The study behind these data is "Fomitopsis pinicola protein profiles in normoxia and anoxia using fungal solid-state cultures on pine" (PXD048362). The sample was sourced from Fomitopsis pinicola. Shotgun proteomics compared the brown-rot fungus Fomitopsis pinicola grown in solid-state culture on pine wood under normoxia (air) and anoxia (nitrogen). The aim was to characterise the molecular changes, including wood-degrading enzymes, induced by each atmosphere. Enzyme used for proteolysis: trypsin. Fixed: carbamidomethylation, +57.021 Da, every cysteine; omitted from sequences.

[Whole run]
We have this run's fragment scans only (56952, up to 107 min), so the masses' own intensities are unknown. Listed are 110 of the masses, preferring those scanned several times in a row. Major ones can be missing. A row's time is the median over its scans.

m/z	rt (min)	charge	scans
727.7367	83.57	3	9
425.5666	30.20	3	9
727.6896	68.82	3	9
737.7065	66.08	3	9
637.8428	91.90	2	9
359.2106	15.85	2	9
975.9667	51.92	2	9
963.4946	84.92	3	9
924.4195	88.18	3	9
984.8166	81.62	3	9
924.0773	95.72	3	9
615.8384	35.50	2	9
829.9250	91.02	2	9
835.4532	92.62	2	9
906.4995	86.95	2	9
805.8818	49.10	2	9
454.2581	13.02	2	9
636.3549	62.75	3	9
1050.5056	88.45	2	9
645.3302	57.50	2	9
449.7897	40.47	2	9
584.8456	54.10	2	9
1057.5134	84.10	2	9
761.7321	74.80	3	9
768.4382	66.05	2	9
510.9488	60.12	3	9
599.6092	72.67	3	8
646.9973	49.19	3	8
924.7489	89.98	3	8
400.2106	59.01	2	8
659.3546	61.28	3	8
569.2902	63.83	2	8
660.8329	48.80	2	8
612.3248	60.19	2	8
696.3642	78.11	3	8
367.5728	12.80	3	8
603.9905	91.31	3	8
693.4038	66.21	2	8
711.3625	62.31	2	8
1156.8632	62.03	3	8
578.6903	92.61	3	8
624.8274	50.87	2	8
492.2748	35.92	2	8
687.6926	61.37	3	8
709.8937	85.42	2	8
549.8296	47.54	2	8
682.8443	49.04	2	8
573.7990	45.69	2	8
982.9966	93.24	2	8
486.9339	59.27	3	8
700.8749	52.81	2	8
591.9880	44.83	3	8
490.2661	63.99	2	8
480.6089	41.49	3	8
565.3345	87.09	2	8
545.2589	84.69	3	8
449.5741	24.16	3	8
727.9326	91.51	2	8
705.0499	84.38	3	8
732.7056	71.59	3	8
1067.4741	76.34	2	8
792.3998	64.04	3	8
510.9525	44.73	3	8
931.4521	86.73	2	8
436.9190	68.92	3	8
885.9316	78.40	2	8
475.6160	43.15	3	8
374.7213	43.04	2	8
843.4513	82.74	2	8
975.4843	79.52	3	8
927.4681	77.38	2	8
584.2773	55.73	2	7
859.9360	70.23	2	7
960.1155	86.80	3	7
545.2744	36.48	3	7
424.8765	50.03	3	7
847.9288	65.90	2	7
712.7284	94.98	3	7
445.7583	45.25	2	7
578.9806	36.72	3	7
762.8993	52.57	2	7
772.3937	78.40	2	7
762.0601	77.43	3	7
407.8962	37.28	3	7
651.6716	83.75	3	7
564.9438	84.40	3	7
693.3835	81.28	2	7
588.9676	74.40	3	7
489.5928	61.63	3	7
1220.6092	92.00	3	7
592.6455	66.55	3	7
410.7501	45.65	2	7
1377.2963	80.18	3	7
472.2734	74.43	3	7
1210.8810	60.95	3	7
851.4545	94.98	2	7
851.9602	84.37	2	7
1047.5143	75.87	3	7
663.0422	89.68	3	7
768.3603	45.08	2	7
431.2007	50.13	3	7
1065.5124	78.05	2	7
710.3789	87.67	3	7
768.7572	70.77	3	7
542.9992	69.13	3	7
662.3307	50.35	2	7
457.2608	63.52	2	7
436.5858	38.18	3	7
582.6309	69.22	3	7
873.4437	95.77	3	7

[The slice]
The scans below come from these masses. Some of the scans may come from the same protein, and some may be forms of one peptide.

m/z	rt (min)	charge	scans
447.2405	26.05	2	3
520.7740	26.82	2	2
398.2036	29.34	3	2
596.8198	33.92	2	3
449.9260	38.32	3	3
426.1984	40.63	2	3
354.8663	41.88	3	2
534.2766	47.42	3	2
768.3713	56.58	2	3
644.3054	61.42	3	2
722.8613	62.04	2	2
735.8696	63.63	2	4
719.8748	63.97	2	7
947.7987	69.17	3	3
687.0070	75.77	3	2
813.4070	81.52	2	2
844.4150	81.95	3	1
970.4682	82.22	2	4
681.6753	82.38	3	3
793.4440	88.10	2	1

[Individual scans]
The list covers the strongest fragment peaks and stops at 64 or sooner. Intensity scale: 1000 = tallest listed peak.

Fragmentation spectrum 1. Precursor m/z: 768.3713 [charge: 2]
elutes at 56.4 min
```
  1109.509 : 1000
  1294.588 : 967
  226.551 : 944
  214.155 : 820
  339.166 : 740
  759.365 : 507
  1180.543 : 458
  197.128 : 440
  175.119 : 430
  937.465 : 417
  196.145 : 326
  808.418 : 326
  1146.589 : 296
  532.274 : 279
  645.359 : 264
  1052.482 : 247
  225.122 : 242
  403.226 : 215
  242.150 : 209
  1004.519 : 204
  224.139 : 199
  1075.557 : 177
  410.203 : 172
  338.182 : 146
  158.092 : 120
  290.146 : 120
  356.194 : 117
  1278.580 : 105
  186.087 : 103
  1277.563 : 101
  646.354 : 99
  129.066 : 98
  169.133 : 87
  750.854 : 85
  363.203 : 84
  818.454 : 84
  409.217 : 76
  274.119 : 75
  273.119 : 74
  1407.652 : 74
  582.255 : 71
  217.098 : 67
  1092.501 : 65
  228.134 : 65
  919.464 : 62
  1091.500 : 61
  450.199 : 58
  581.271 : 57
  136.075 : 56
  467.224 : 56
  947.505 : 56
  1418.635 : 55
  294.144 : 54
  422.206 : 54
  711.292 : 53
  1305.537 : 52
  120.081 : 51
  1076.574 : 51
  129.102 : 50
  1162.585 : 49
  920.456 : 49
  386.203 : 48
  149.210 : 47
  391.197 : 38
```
First choice: QLNAGDEYIELDR
Probability: 99%
Source protein: GroES-like protein (FOMPIDRAFT_1025045, S8DWD0, Fomitopsis schrenkii)
Interpreted peaks:
175.119 y1
290.146 y2
403.226 y3
532.274 y4
645.359 y5
808.418 y6
937.465 y7
1052.482 y8
1109.509 y9
1180.543 y10
1294.588 y11
1407.652 y12
242.150 b2
356.194 b3
158.092 y1-NH3
273.119 y2-NH3
386.203 y3-NH3
919.464 y7-H2O
1091.500 y9-H2O
1092.501 y9-NH3
1277.563 y11-NH3
224.139 b2-H2O
225.122 b2-NH3
338.182 b3-H2O
339.166 b3-NH3
409.217 b4-H2O
410.203 b4-NH3
467.224 b5-NH3
581.271 b6-H2O
582.255 b6-NH3
711.292 b7-NH3
214.155 a2
759.365 prec-H2O^2
129.066 AG internal
186.087 NA internal
228.134 LN internal
136.075 immonium Y
Probably co-isolated: FSGVAAGEACTVVLR (2+, m/z 768.90): b4 391.197, y7 818.454, y9 1004.519, y10 1075.557, y11 1146.589

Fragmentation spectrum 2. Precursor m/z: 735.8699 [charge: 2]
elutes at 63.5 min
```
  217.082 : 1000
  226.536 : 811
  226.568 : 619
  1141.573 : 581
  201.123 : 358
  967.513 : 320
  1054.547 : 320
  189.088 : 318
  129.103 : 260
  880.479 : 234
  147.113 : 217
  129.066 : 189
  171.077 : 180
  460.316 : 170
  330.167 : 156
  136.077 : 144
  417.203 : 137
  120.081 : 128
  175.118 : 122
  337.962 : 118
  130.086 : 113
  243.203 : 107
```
First choice: TDISSSTTW(+31.99)TLVK
Probability: 85%
Source protein: tripeptidyl-peptidase II (FOMPIDRAFT_1109679, S8ET86, Fomitopsis schrenkii)
Interpreted peaks:
147.113 y1
460.316 y4
880.479 y7
967.513 y8
1054.547 y9
1141.573 y10
217.082 b2
330.167 b3
417.203 b4
129.103 y1-H2O
130.086 y1-NH3
189.088 a2
201.123 IS internal

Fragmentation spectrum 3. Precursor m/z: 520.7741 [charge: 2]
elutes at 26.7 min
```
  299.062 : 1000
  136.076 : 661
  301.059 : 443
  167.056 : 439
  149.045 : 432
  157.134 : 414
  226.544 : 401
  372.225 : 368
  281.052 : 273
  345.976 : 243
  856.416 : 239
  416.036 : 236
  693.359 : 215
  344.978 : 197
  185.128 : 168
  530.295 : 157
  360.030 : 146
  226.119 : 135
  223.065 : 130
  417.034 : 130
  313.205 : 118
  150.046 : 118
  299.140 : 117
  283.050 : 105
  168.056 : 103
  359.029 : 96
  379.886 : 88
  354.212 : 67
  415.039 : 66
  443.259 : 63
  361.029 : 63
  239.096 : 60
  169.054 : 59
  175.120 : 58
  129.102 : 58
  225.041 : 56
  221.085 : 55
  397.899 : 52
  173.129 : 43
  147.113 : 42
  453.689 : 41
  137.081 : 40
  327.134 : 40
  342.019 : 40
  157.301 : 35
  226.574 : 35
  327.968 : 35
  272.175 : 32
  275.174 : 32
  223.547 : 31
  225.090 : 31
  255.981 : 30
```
First choice: ALYYSAPQK
Probability: 99%
Source protein: GroES-like protein (FOMPIDRAFT_1025045, S8DWD0, Fomitopsis schrenkii)
Interpreted peaks:
147.113 y1
275.174 y2
372.225 y3
443.259 y4
530.295 y5
693.359 y6
856.416 y7
185.128 b2
129.102 y1-H2O
354.212 y3-H2O
157.134 a2
136.076 immonium Y
137.081 immonium Y+i

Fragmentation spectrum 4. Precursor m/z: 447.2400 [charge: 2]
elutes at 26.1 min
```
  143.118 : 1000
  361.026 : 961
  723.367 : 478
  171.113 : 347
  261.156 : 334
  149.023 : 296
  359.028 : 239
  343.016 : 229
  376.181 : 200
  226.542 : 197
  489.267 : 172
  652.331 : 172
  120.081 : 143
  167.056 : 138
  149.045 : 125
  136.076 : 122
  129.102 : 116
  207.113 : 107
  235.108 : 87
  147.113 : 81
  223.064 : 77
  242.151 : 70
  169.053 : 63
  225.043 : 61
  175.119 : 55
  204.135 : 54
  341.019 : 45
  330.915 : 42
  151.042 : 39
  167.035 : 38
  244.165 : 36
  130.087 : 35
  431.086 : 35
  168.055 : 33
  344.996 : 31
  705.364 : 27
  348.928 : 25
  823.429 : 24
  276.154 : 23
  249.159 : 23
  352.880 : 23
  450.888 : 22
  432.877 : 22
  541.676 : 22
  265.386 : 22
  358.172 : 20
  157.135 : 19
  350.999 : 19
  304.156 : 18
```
First choice: AVAYLDGGK
Probability: 99%
Source protein: GroES-like protein (FOMPIDRAFT_1025045, S8DWD0, Fomitopsis schrenkii)
Interpreted peaks:
147.113 y1
204.135 y2
261.156 y3
376.181 y4
489.267 y5
652.331 y6
723.367 y7
171.113 b2
242.151 b3
129.102 y1-H2O
130.087 y1-NH3
358.172 y4-H2O
705.364 y7-H2O
143.118 a2
207.113 AY-CO internal
235.108 AY internal
136.076 immonium Y

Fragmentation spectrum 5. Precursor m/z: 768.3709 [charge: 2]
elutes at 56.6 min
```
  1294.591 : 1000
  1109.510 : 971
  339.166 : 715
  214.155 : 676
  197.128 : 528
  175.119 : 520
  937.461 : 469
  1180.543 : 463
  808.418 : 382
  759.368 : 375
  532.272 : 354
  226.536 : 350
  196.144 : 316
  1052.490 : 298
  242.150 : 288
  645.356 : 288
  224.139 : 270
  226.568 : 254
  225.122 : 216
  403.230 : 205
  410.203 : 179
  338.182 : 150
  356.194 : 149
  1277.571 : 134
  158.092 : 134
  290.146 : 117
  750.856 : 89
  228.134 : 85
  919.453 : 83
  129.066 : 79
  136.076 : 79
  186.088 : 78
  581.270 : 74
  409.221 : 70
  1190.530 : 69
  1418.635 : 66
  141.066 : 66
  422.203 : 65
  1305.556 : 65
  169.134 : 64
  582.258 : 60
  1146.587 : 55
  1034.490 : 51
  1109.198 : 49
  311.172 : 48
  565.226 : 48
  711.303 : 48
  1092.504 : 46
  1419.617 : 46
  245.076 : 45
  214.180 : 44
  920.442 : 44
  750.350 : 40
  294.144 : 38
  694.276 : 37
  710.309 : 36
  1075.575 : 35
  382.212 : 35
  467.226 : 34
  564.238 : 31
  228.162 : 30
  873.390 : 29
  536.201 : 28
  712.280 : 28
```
Same precursor as scan 1 and at about the same time. Recurring here: that scan's y4, y5, y6, y7, y8, y9, y10 and y11.
First choice: QLNAGDEYIELDR
Probability: 99%
Source protein: GroES-like protein (FOMPIDRAFT_1025045, S8DWD0, Fomitopsis schrenkii)
Interpreted peaks:
175.119 y1
290.146 y2
403.230 y3
532.272 y4
645.356 y5
808.418 y6
937.461 y7
1052.490 y8
1109.510 y9
1180.543 y10
1294.591 y11
242.150 b2
356.194 b3
158.092 y1-NH3
919.453 y7-H2O
920.442 y7-NH3
1277.571 y11-NH3
224.139 b2-H2O
225.122 b2-NH3
338.182 b3-H2O
339.166 b3-NH3
409.221 b4-H2O
410.203 b4-NH3
467.226 b5-NH3
581.270 b6-H2O
710.309 b7-H2O
214.155 a2
759.368 prec-H2O^2
129.066 AG internal
186.088 NA internal
228.134 LN internal
245.076 DE internal
136.076 immonium Y

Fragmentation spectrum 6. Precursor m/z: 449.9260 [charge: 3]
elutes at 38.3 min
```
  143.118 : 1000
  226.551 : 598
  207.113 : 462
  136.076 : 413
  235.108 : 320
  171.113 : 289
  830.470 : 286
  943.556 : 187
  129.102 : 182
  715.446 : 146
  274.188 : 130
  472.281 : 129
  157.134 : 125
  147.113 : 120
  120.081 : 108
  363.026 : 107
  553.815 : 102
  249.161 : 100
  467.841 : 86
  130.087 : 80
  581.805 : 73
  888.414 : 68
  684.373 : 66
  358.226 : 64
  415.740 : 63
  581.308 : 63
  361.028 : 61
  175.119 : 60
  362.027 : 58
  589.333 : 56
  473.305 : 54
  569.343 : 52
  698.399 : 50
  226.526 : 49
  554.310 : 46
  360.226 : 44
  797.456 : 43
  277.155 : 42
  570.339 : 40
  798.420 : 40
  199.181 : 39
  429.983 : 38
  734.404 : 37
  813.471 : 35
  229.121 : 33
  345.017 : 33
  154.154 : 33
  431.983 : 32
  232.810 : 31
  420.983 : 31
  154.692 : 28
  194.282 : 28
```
Against scan 4, this peptide measures about 454.29 Da heavier. The peaks in common include that scan's b2 and y1. Shifted by that mass: that scan's y3 to 715.446 (y7 here), y4 to 830.470 (y8 here), y5 to 943.556 (y9 here).
First choice: AVAYLDGGKINVK
Probability: 99%
Source protein: GroES-like protein (FOMPIDRAFT_1025045, S8DWD0, Fomitopsis schrenkii)
Interpreted peaks:
147.113 y1
360.226 y3
473.305 y4
715.446 y7
358.226 y7^2
830.470 y8
415.740 y8^2
943.556 y9
472.281 y9^2
553.815 y10^2
589.333 y11^2
171.113 b2
129.102 y1-H2O
130.087 y1-NH3
143.118 a2
207.113 AY-CO internal
235.108 AY internal
249.161 YL-CO internal
277.155 YL internal
136.076 immonium Y

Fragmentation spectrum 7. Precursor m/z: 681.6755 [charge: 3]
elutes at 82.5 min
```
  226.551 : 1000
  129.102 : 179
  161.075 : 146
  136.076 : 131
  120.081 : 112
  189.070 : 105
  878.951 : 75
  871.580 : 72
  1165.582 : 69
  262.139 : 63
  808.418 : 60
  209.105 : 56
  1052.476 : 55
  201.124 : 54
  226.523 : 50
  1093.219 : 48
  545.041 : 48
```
First choice: GMVTDVFKLEDYQAALDK
Probability: 90%
Source protein: GroES-like protein (FOMPIDRAFT_1025045, S8DWD0, Fomitopsis schrenkii)
Interpreted peaks:
262.139 y2
808.418 y7
1052.476 y9
1165.582 y10
189.070 b2
129.102 y1-H2O
161.075 a2
120.081 immonium F
136.076 immonium Y

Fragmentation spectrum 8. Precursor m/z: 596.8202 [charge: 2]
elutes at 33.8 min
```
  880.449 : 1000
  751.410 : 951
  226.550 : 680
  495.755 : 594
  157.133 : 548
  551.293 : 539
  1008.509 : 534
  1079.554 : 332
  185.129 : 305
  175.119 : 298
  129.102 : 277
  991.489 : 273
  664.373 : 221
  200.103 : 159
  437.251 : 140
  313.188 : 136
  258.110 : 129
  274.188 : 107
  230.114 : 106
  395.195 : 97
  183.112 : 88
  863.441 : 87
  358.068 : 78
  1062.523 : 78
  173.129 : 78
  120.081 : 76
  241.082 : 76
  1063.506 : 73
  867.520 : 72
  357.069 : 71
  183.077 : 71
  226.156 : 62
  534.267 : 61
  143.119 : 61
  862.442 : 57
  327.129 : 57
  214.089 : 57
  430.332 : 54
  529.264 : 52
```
First choice: LAQESINYVR
Probability: 99%
Source protein: GroES-like protein (FOMPIDRAFT_1025045, S8DWD0, Fomitopsis schrenkii)
Interpreted peaks:
175.119 y1
274.188 y2
437.251 y3
551.293 y4
664.373 y5
751.410 y6
880.449 y7
1008.509 y8
1079.554 y9
185.129 b2
313.188 b3
529.264 b5
534.267 y4-NH3
862.442 y7-H2O
991.489 y8-NH3
495.755 y8-H2O^2
1062.523 y9-NH3
157.133 a2
200.103 AQ internal
230.114 QE-CO internal
258.110 QE internal

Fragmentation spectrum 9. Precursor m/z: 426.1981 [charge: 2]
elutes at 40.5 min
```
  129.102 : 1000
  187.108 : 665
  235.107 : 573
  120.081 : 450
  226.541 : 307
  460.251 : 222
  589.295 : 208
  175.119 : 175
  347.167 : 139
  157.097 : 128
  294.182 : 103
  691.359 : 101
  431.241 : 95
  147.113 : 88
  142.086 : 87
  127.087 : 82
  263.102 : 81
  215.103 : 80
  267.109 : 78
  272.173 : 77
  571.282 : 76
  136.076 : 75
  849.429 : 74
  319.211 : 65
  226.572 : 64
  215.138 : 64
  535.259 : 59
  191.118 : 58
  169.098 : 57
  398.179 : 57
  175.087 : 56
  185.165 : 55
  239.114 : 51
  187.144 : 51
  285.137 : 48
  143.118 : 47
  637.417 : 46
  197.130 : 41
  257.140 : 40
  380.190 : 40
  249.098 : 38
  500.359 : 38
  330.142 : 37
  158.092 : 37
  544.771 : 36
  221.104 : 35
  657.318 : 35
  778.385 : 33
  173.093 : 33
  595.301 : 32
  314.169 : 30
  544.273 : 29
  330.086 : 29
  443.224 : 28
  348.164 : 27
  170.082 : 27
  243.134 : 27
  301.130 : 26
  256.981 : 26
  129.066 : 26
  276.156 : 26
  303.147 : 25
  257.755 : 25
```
First choice: DFELGDR
Probability: 90%
Source protein: GroES-like protein (FOMPIDRAFT_1025045, S8DWD0, Fomitopsis schrenkii)
Interpreted peaks:
175.119 y1
347.167 y3
460.251 y4
589.295 y5
263.102 b2
158.092 y1-NH3
330.142 y3-NH3
443.224 y4-NH3
571.282 y5-H2O
235.107 a2
120.081 immonium F

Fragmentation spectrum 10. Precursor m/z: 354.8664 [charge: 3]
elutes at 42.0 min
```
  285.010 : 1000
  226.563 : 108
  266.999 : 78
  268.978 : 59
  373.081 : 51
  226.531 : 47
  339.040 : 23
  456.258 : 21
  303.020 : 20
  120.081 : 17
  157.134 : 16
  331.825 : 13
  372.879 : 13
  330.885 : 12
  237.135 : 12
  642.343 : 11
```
First choice: ALVHWPPSR
Probability: 90%
Source protein: GroES-like protein (FOMPIDRAFT_1025045, S8DWD0, Fomitopsis schrenkii)
Interpreted peaks:
456.258 y4
642.343 y5
157.134 a2

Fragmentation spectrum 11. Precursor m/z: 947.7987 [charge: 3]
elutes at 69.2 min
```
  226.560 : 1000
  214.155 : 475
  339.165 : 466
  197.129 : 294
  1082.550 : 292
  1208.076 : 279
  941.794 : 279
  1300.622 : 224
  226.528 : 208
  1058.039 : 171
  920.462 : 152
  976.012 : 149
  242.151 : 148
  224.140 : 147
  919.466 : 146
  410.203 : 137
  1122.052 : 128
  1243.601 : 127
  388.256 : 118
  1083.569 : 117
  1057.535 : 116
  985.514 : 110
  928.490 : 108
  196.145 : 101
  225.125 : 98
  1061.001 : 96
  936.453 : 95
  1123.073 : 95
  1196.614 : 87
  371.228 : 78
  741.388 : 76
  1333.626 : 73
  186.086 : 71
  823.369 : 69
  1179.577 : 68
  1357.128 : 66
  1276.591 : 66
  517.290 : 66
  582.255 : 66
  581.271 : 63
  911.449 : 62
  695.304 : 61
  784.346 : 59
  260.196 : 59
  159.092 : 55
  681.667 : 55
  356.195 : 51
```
First choice: QLNAGDEYIELDRQNPGPQWEQLK
Probability: 99%
Source protein: GroES-like protein (FOMPIDRAFT_1025045, S8DWD0, Fomitopsis schrenkii)
Interpreted peaks:
260.196 y2
388.256 y3
517.290 y4
928.490 y7
985.514 y8
1082.550 y9
1196.614 y10
919.466 y15^2
976.012 y16^2
1057.535 y17^2
1122.052 y18^2
1179.577 y19^2
1208.076 y20^2
1243.601 y21^2
1300.622 y22^2
242.151 b2
356.195 b3
371.228 y3-NH3
911.449 y7-NH3
224.140 b2-H2O
225.125 b2-NH3
339.165 b3-NH3
410.203 b4-NH3
581.271 b6-H2O
582.255 b6-NH3
1061.001 b19-H2O^2
214.155 a2
941.794 prec-H2O^3
186.086 NA internal
159.092 immonium W
1058.039 y17^2+i

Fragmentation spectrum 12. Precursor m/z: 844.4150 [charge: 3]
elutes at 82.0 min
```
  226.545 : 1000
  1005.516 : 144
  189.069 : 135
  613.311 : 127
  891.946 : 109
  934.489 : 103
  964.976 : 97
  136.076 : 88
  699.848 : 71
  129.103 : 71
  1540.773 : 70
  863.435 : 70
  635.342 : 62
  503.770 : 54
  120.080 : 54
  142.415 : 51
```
First choice: GMVTDVFKLEDYQAALDKMNSR
Probability: 90%
Source protein: GroES-like protein (FOMPIDRAFT_1025045, S8DWD0, Fomitopsis schrenkii)
Interpreted peaks:
863.435 y7
934.489 y8
1005.516 y9
964.976 y16^2
189.069 b2
699.848 b12^2
120.080 immonium F
136.076 immonium Y

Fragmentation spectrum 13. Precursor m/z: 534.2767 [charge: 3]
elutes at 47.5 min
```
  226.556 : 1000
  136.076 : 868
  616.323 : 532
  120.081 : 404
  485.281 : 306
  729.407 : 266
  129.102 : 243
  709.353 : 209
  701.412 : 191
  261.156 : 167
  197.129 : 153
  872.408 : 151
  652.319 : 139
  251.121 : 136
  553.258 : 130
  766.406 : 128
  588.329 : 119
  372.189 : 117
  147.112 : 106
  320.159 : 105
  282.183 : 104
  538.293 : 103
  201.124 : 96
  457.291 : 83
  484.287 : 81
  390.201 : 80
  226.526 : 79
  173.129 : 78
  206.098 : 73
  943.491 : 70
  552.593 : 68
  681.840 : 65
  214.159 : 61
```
First choice: RGGTIMIYGVYENK
Probability: 99%
Source protein: GroES-like protein (FOMPIDRAFT_1025045, S8DWD0, Fomitopsis schrenkii)
Interpreted peaks:
147.112 y1
261.156 y2
390.201 y3
553.258 y4
652.319 y5
709.353 y6
872.408 y7
485.281 b5
616.323 b6
729.407 b7
129.102 y1-H2O
372.189 y3-H2O
457.291 a5
588.329 a6
701.412 a7
320.159 YGV internal
136.076 immonium Y

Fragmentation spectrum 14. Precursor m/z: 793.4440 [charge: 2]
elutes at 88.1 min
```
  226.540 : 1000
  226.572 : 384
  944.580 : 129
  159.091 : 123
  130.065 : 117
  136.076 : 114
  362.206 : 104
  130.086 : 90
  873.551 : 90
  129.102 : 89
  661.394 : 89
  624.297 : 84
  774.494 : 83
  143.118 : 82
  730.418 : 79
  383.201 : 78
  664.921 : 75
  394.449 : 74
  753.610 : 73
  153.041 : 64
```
First choice: EEGLNVAVLSLVTNK
Probability: 90%
Source protein: Purine nucleoside phosphorylase (FOMPIDRAFT_1022542, S8EE29, Fomitopsis schrenkii)
Interpreted peaks:
362.206 y3
661.394 y6
873.551 y8
944.580 y9
129.102 y1-H2O
130.086 y1-NH3
624.297 b6-H2O

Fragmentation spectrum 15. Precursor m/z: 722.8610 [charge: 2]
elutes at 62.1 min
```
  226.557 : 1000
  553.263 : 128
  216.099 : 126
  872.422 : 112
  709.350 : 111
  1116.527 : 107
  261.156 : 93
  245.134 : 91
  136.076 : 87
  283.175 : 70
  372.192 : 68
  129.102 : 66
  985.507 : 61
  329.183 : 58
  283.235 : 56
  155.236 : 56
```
Against scan 13, this peptide measures about 156.10 Da lighter. Shared peaks include that scan's y2, y4, y6 and y7. Shifted by that mass: that scan's b5 to 329.183 (b4 here).
First choice: GGTIMIYGVYENK
Probability: 99%
Source protein: GroES-like protein (FOMPIDRAFT_1025045, S8DWD0, Fomitopsis schrenkii)
Interpreted peaks:
261.156 y2
553.263 y4
709.350 y6
872.422 y7
985.507 y8
1116.527 y9
216.099 b3
329.183 b4
129.102 y1-H2O
372.192 y3-H2O
245.134 IM internal
136.076 immonium Y

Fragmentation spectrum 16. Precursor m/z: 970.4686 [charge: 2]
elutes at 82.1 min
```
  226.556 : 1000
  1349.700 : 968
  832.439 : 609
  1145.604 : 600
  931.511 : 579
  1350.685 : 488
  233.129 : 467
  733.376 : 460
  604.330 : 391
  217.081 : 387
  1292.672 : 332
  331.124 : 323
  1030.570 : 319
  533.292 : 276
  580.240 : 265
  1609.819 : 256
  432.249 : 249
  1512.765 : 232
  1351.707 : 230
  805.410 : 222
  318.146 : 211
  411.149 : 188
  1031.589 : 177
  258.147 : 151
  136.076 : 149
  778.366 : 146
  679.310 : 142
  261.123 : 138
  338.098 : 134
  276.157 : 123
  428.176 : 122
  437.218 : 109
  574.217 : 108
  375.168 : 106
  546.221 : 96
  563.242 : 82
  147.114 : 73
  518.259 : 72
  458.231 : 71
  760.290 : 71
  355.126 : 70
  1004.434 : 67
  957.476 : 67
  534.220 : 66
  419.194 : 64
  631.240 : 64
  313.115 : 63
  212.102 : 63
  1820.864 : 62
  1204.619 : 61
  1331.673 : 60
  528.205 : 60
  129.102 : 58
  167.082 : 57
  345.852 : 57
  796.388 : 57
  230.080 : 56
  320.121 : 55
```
First choice: TDNPYGFDVVVEATGVEK
Probability: 99%
Source protein: GroES-like protein (FOMPIDRAFT_1025045, S8DWD0, Fomitopsis schrenkii)
Interpreted peaks:
147.114 y1
276.157 y2
432.249 y4
533.292 y5
604.330 y6
733.376 y7
832.439 y8
931.511 y9
1030.570 y10
1145.604 y11
1292.672 y12
1349.700 y13
1512.765 y14
1609.819 y15
805.410 y15^2
217.081 b2
331.124 b3
428.176 b4
129.102 y1-H2O
258.147 y2-H2O
1331.673 y13-H2O
1820.864 y17-H2O
313.115 b3-H2O
411.149 b4-NH3
574.217 b5-NH3
631.240 b6-NH3
212.102 NP internal
233.129 PY-CO internal
261.123 PY internal
318.146 PYG internal
375.168 NPY internal
419.194 GFDV internal
580.240 PYGFD internal
679.310 PYGFDV internal
136.076 immonium Y

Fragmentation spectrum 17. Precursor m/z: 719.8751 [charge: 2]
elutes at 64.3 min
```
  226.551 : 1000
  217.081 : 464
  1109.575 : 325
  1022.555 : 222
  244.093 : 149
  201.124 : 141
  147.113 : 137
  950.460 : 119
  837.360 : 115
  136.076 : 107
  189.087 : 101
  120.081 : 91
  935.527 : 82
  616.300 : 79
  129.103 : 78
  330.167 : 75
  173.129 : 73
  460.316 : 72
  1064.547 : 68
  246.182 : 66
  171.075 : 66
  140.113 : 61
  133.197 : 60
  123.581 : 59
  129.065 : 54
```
Against scan 2, the neutral mass is about 31.99 Da lighter. Recurring here: scan 2's b2, b3, y1 and y4. Moved by the same mass: scan 2's y8 to 935.527, y9 to 1022.555, y10 to 1109.575.
First choice: TDISSSTTWTLVK
Probability: 99%
Source protein: tripeptidyl-peptidase II (FOMPIDRAFT_1109679, S8ET86, Fomitopsis schrenkii)
Interpreted peaks:
147.113 y1
246.182 y2
460.316 y4
935.527 y8
1022.555 y9
1109.575 y10
217.081 b2
330.167 b3
129.103 y1-H2O
189.087 a2

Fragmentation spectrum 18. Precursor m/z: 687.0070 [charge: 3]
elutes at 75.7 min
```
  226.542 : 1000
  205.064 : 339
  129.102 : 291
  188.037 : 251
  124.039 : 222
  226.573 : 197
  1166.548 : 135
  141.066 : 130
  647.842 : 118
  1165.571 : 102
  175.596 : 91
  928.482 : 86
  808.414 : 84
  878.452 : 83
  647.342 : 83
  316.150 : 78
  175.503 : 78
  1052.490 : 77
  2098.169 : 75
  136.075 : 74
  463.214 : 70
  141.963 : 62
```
Relative to scan 7, the neutral mass is about 15.99 Da heavier. Shared peaks include scan 7's y7, y9 and y10. Moved by the same mass: scan 7's b2 to 205.064.
First choice: GM(+15.99)VTDVFKLEDYQAALDK
Probability: 90%
Source protein: GroES-like protein (FOMPIDRAFT_1025045, S8DWD0, Fomitopsis schrenkii)
Interpreted peaks:
808.414 y7
1052.490 y9
1165.571 y10
647.342 y11^2
878.452 y15^2
205.064 b2
129.102 y1-H2O
141.066 b2-CH4SO
316.150 VTD internal
136.075 immonium Y
647.842 y11^2+i

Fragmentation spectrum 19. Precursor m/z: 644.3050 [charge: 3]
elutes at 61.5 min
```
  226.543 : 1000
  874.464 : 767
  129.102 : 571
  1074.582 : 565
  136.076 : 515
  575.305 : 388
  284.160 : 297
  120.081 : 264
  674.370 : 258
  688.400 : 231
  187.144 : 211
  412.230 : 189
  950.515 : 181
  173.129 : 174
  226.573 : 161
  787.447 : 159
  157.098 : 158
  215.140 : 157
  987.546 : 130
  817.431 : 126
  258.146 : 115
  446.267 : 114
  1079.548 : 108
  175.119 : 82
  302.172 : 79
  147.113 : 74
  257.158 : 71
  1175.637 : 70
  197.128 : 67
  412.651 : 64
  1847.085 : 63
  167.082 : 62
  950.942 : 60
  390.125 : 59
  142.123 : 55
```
First choice: GVTM(+15.99)DGGFAEYIVYHQK
Probability: 99%
Source protein: GroES-like protein (FOMPIDRAFT_1025045, S8DWD0, Fomitopsis schrenkii)
Interpreted peaks:
147.113 y1
412.230 y3
575.305 y4
674.370 y5
787.447 y6
950.515 y7
1079.548 y8
157.098 b2
258.146 b3
129.102 a2
120.081 immonium F
136.076 immonium Y
Probably co-isolated: LTSLGDIETAIR (2+, m/z 644.86): y1 175.119, b2 215.140, b3 302.172, y8 874.464, y9 987.546, y10 1074.582, y11 1175.637

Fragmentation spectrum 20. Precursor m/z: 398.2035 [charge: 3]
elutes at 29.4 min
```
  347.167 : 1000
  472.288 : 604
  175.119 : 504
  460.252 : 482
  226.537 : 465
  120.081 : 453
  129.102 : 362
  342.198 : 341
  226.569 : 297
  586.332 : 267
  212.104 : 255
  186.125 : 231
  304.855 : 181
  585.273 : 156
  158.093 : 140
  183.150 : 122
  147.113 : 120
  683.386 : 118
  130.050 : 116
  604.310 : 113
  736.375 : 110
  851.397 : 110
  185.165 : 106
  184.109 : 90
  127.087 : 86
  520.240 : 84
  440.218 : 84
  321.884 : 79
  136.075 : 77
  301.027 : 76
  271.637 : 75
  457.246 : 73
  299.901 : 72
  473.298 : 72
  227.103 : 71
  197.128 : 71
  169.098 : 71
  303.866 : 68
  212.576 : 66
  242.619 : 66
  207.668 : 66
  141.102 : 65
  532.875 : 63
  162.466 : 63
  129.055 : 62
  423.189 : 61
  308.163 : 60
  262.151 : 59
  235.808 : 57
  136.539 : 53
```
Relative to scan 9, the neutral mass is about 341.21 Da heavier. The peaks in common include scan 9's y1, y3 and y4. Moved by the same mass: scan 9's b2 to 604.310 (b5 here).
First choice: NVKDFELGDR
Probability: 99%
Source protein: GroES-like protein (FOMPIDRAFT_1025045, S8DWD0, Fomitopsis schrenkii)
Interpreted peaks:
175.119 y1
347.167 y3
460.252 y4
851.397 y7
457.246 b4
604.310 b5
158.093 y1-NH3
440.218 b4-NH3
186.125 a2
520.240 KDFE internal
120.081 immonium F

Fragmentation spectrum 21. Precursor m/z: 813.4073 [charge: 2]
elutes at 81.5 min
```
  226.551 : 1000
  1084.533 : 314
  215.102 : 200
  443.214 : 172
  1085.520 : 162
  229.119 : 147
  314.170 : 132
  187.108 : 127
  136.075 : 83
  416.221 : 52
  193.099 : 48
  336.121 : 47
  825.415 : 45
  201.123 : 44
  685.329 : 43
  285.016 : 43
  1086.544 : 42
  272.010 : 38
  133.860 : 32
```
First choice: DVVEVPYSSLEGFGK
Probability: 90%
Source protein: Purine nucleoside phosphorylase (FOMPIDRAFT_1022542, S8EE29, Fomitopsis schrenkii)
Interpreted peaks:
1084.533 y10
215.102 b2
314.170 b3
443.214 b4
187.108 a2
136.075 immonium Y

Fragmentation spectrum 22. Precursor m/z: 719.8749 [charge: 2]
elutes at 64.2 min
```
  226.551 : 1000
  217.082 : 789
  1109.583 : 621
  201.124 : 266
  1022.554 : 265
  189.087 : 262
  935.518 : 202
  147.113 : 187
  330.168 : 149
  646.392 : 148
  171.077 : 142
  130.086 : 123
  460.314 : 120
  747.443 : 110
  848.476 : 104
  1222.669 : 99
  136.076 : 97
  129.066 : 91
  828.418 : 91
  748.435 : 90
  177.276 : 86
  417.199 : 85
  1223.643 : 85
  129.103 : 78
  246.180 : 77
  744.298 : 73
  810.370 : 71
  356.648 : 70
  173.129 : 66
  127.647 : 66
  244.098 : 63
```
Same precursor as scan 17 and at about the same time. The peaks in common include scan 17's b2, b3, y1, y2, y4, y8, y9 and y10.
First choice: TDISSSTTWTLVK
Probability: 99%
Source protein: tripeptidyl-peptidase II (FOMPIDRAFT_1109679, S8ET86, Fomitopsis schrenkii)
Interpreted peaks:
147.113 y1
246.180 y2
460.314 y4
646.392 y5
747.443 y6
848.476 y7
935.518 y8
1022.554 y9
1109.583 y10
1222.669 y11
217.082 b2
330.168 b3
417.199 b4
129.103 y1-H2O
130.086 y1-NH3
189.087 a2
173.129 IS-CO internal
201.124 IS internal

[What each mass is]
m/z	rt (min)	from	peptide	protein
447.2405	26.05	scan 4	AVAYLDGGK	GroES-like protein (S8DWD0)
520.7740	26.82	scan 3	ALYYSAPQK	GroES-like protein (S8DWD0)
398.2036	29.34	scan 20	NVKDFELGDR	GroES-like protein (S8DWD0)
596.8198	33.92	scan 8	LAQESINYVR	GroES-like protein (S8DWD0)
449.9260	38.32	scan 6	AVAYLDGGKINVK	GroES-like protein (S8DWD0)
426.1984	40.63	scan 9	DFELGDR	GroES-like protein (S8DWD0)
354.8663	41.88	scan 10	ALVHWPPSR	GroES-like protein (S8DWD0)
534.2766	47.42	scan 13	RGGTIMIYGVYENK	GroES-like protein (S8DWD0)
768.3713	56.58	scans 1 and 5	QLNAGDEYIELDR	GroES-like protein (S8DWD0)
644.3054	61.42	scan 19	GVTM(+15.99)DGGFAEYIVYHQK	GroES-like protein (S8DWD0)
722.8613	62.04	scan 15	GGTIMIYGVYENK	GroES-like protein (S8DWD0)
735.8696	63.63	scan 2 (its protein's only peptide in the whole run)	TDISSSTTW(+31.99)TLVK	tripeptidyl-peptidase II (S8ET86) (rests on one peptide)
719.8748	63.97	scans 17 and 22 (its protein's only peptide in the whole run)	TDISSSTTWTLVK	tripeptidyl-peptidase II (S8ET86) (rests on one peptide)
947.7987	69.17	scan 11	QLNAGDEYIELDRQNPGPQWEQLK	GroES-like protein (S8DWD0)
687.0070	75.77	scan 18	GM(+15.99)VTDVFKLEDYQAALDK	GroES-like protein (S8DWD0)
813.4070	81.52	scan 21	DVVEVPYSSLEGFGK	Purine nucleoside phosphorylase (S8EE29)
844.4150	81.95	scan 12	GMVTDVFKLEDYQAALDKMNSR	GroES-like protein (S8DWD0)
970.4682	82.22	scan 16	TDNPYGFDVVVEATGVEK	GroES-like protein (S8DWD0)
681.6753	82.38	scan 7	GMVTDVFKLEDYQAALDK	GroES-like protein (S8DWD0)
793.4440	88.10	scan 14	EEGLNVAVLSLVTNK	Purine nucleoside phosphorylase (S8EE29)

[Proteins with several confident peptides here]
- Scans 1, 3, 4, 5, 6, 7, 8, 9, 10, 11, 12, 13, 15, 16, 18, 19 and 20: 15 peptides of GroES-like protein (FOMPIDRAFT_1025045, S8DWD0, Fomitopsis schrenkii). These scans cover residues 8-16, 75-84, 114-130, 206-280 and 301-335 of its 344 residues.
- Scans 14 and 21: 2 peptides of Purine nucleoside phosphorylase (FOMPIDRAFT_1022542, S8EE29, Fomitopsis schrenkii). These scans cover residues 54-68 and 243-257 of its 319 residues.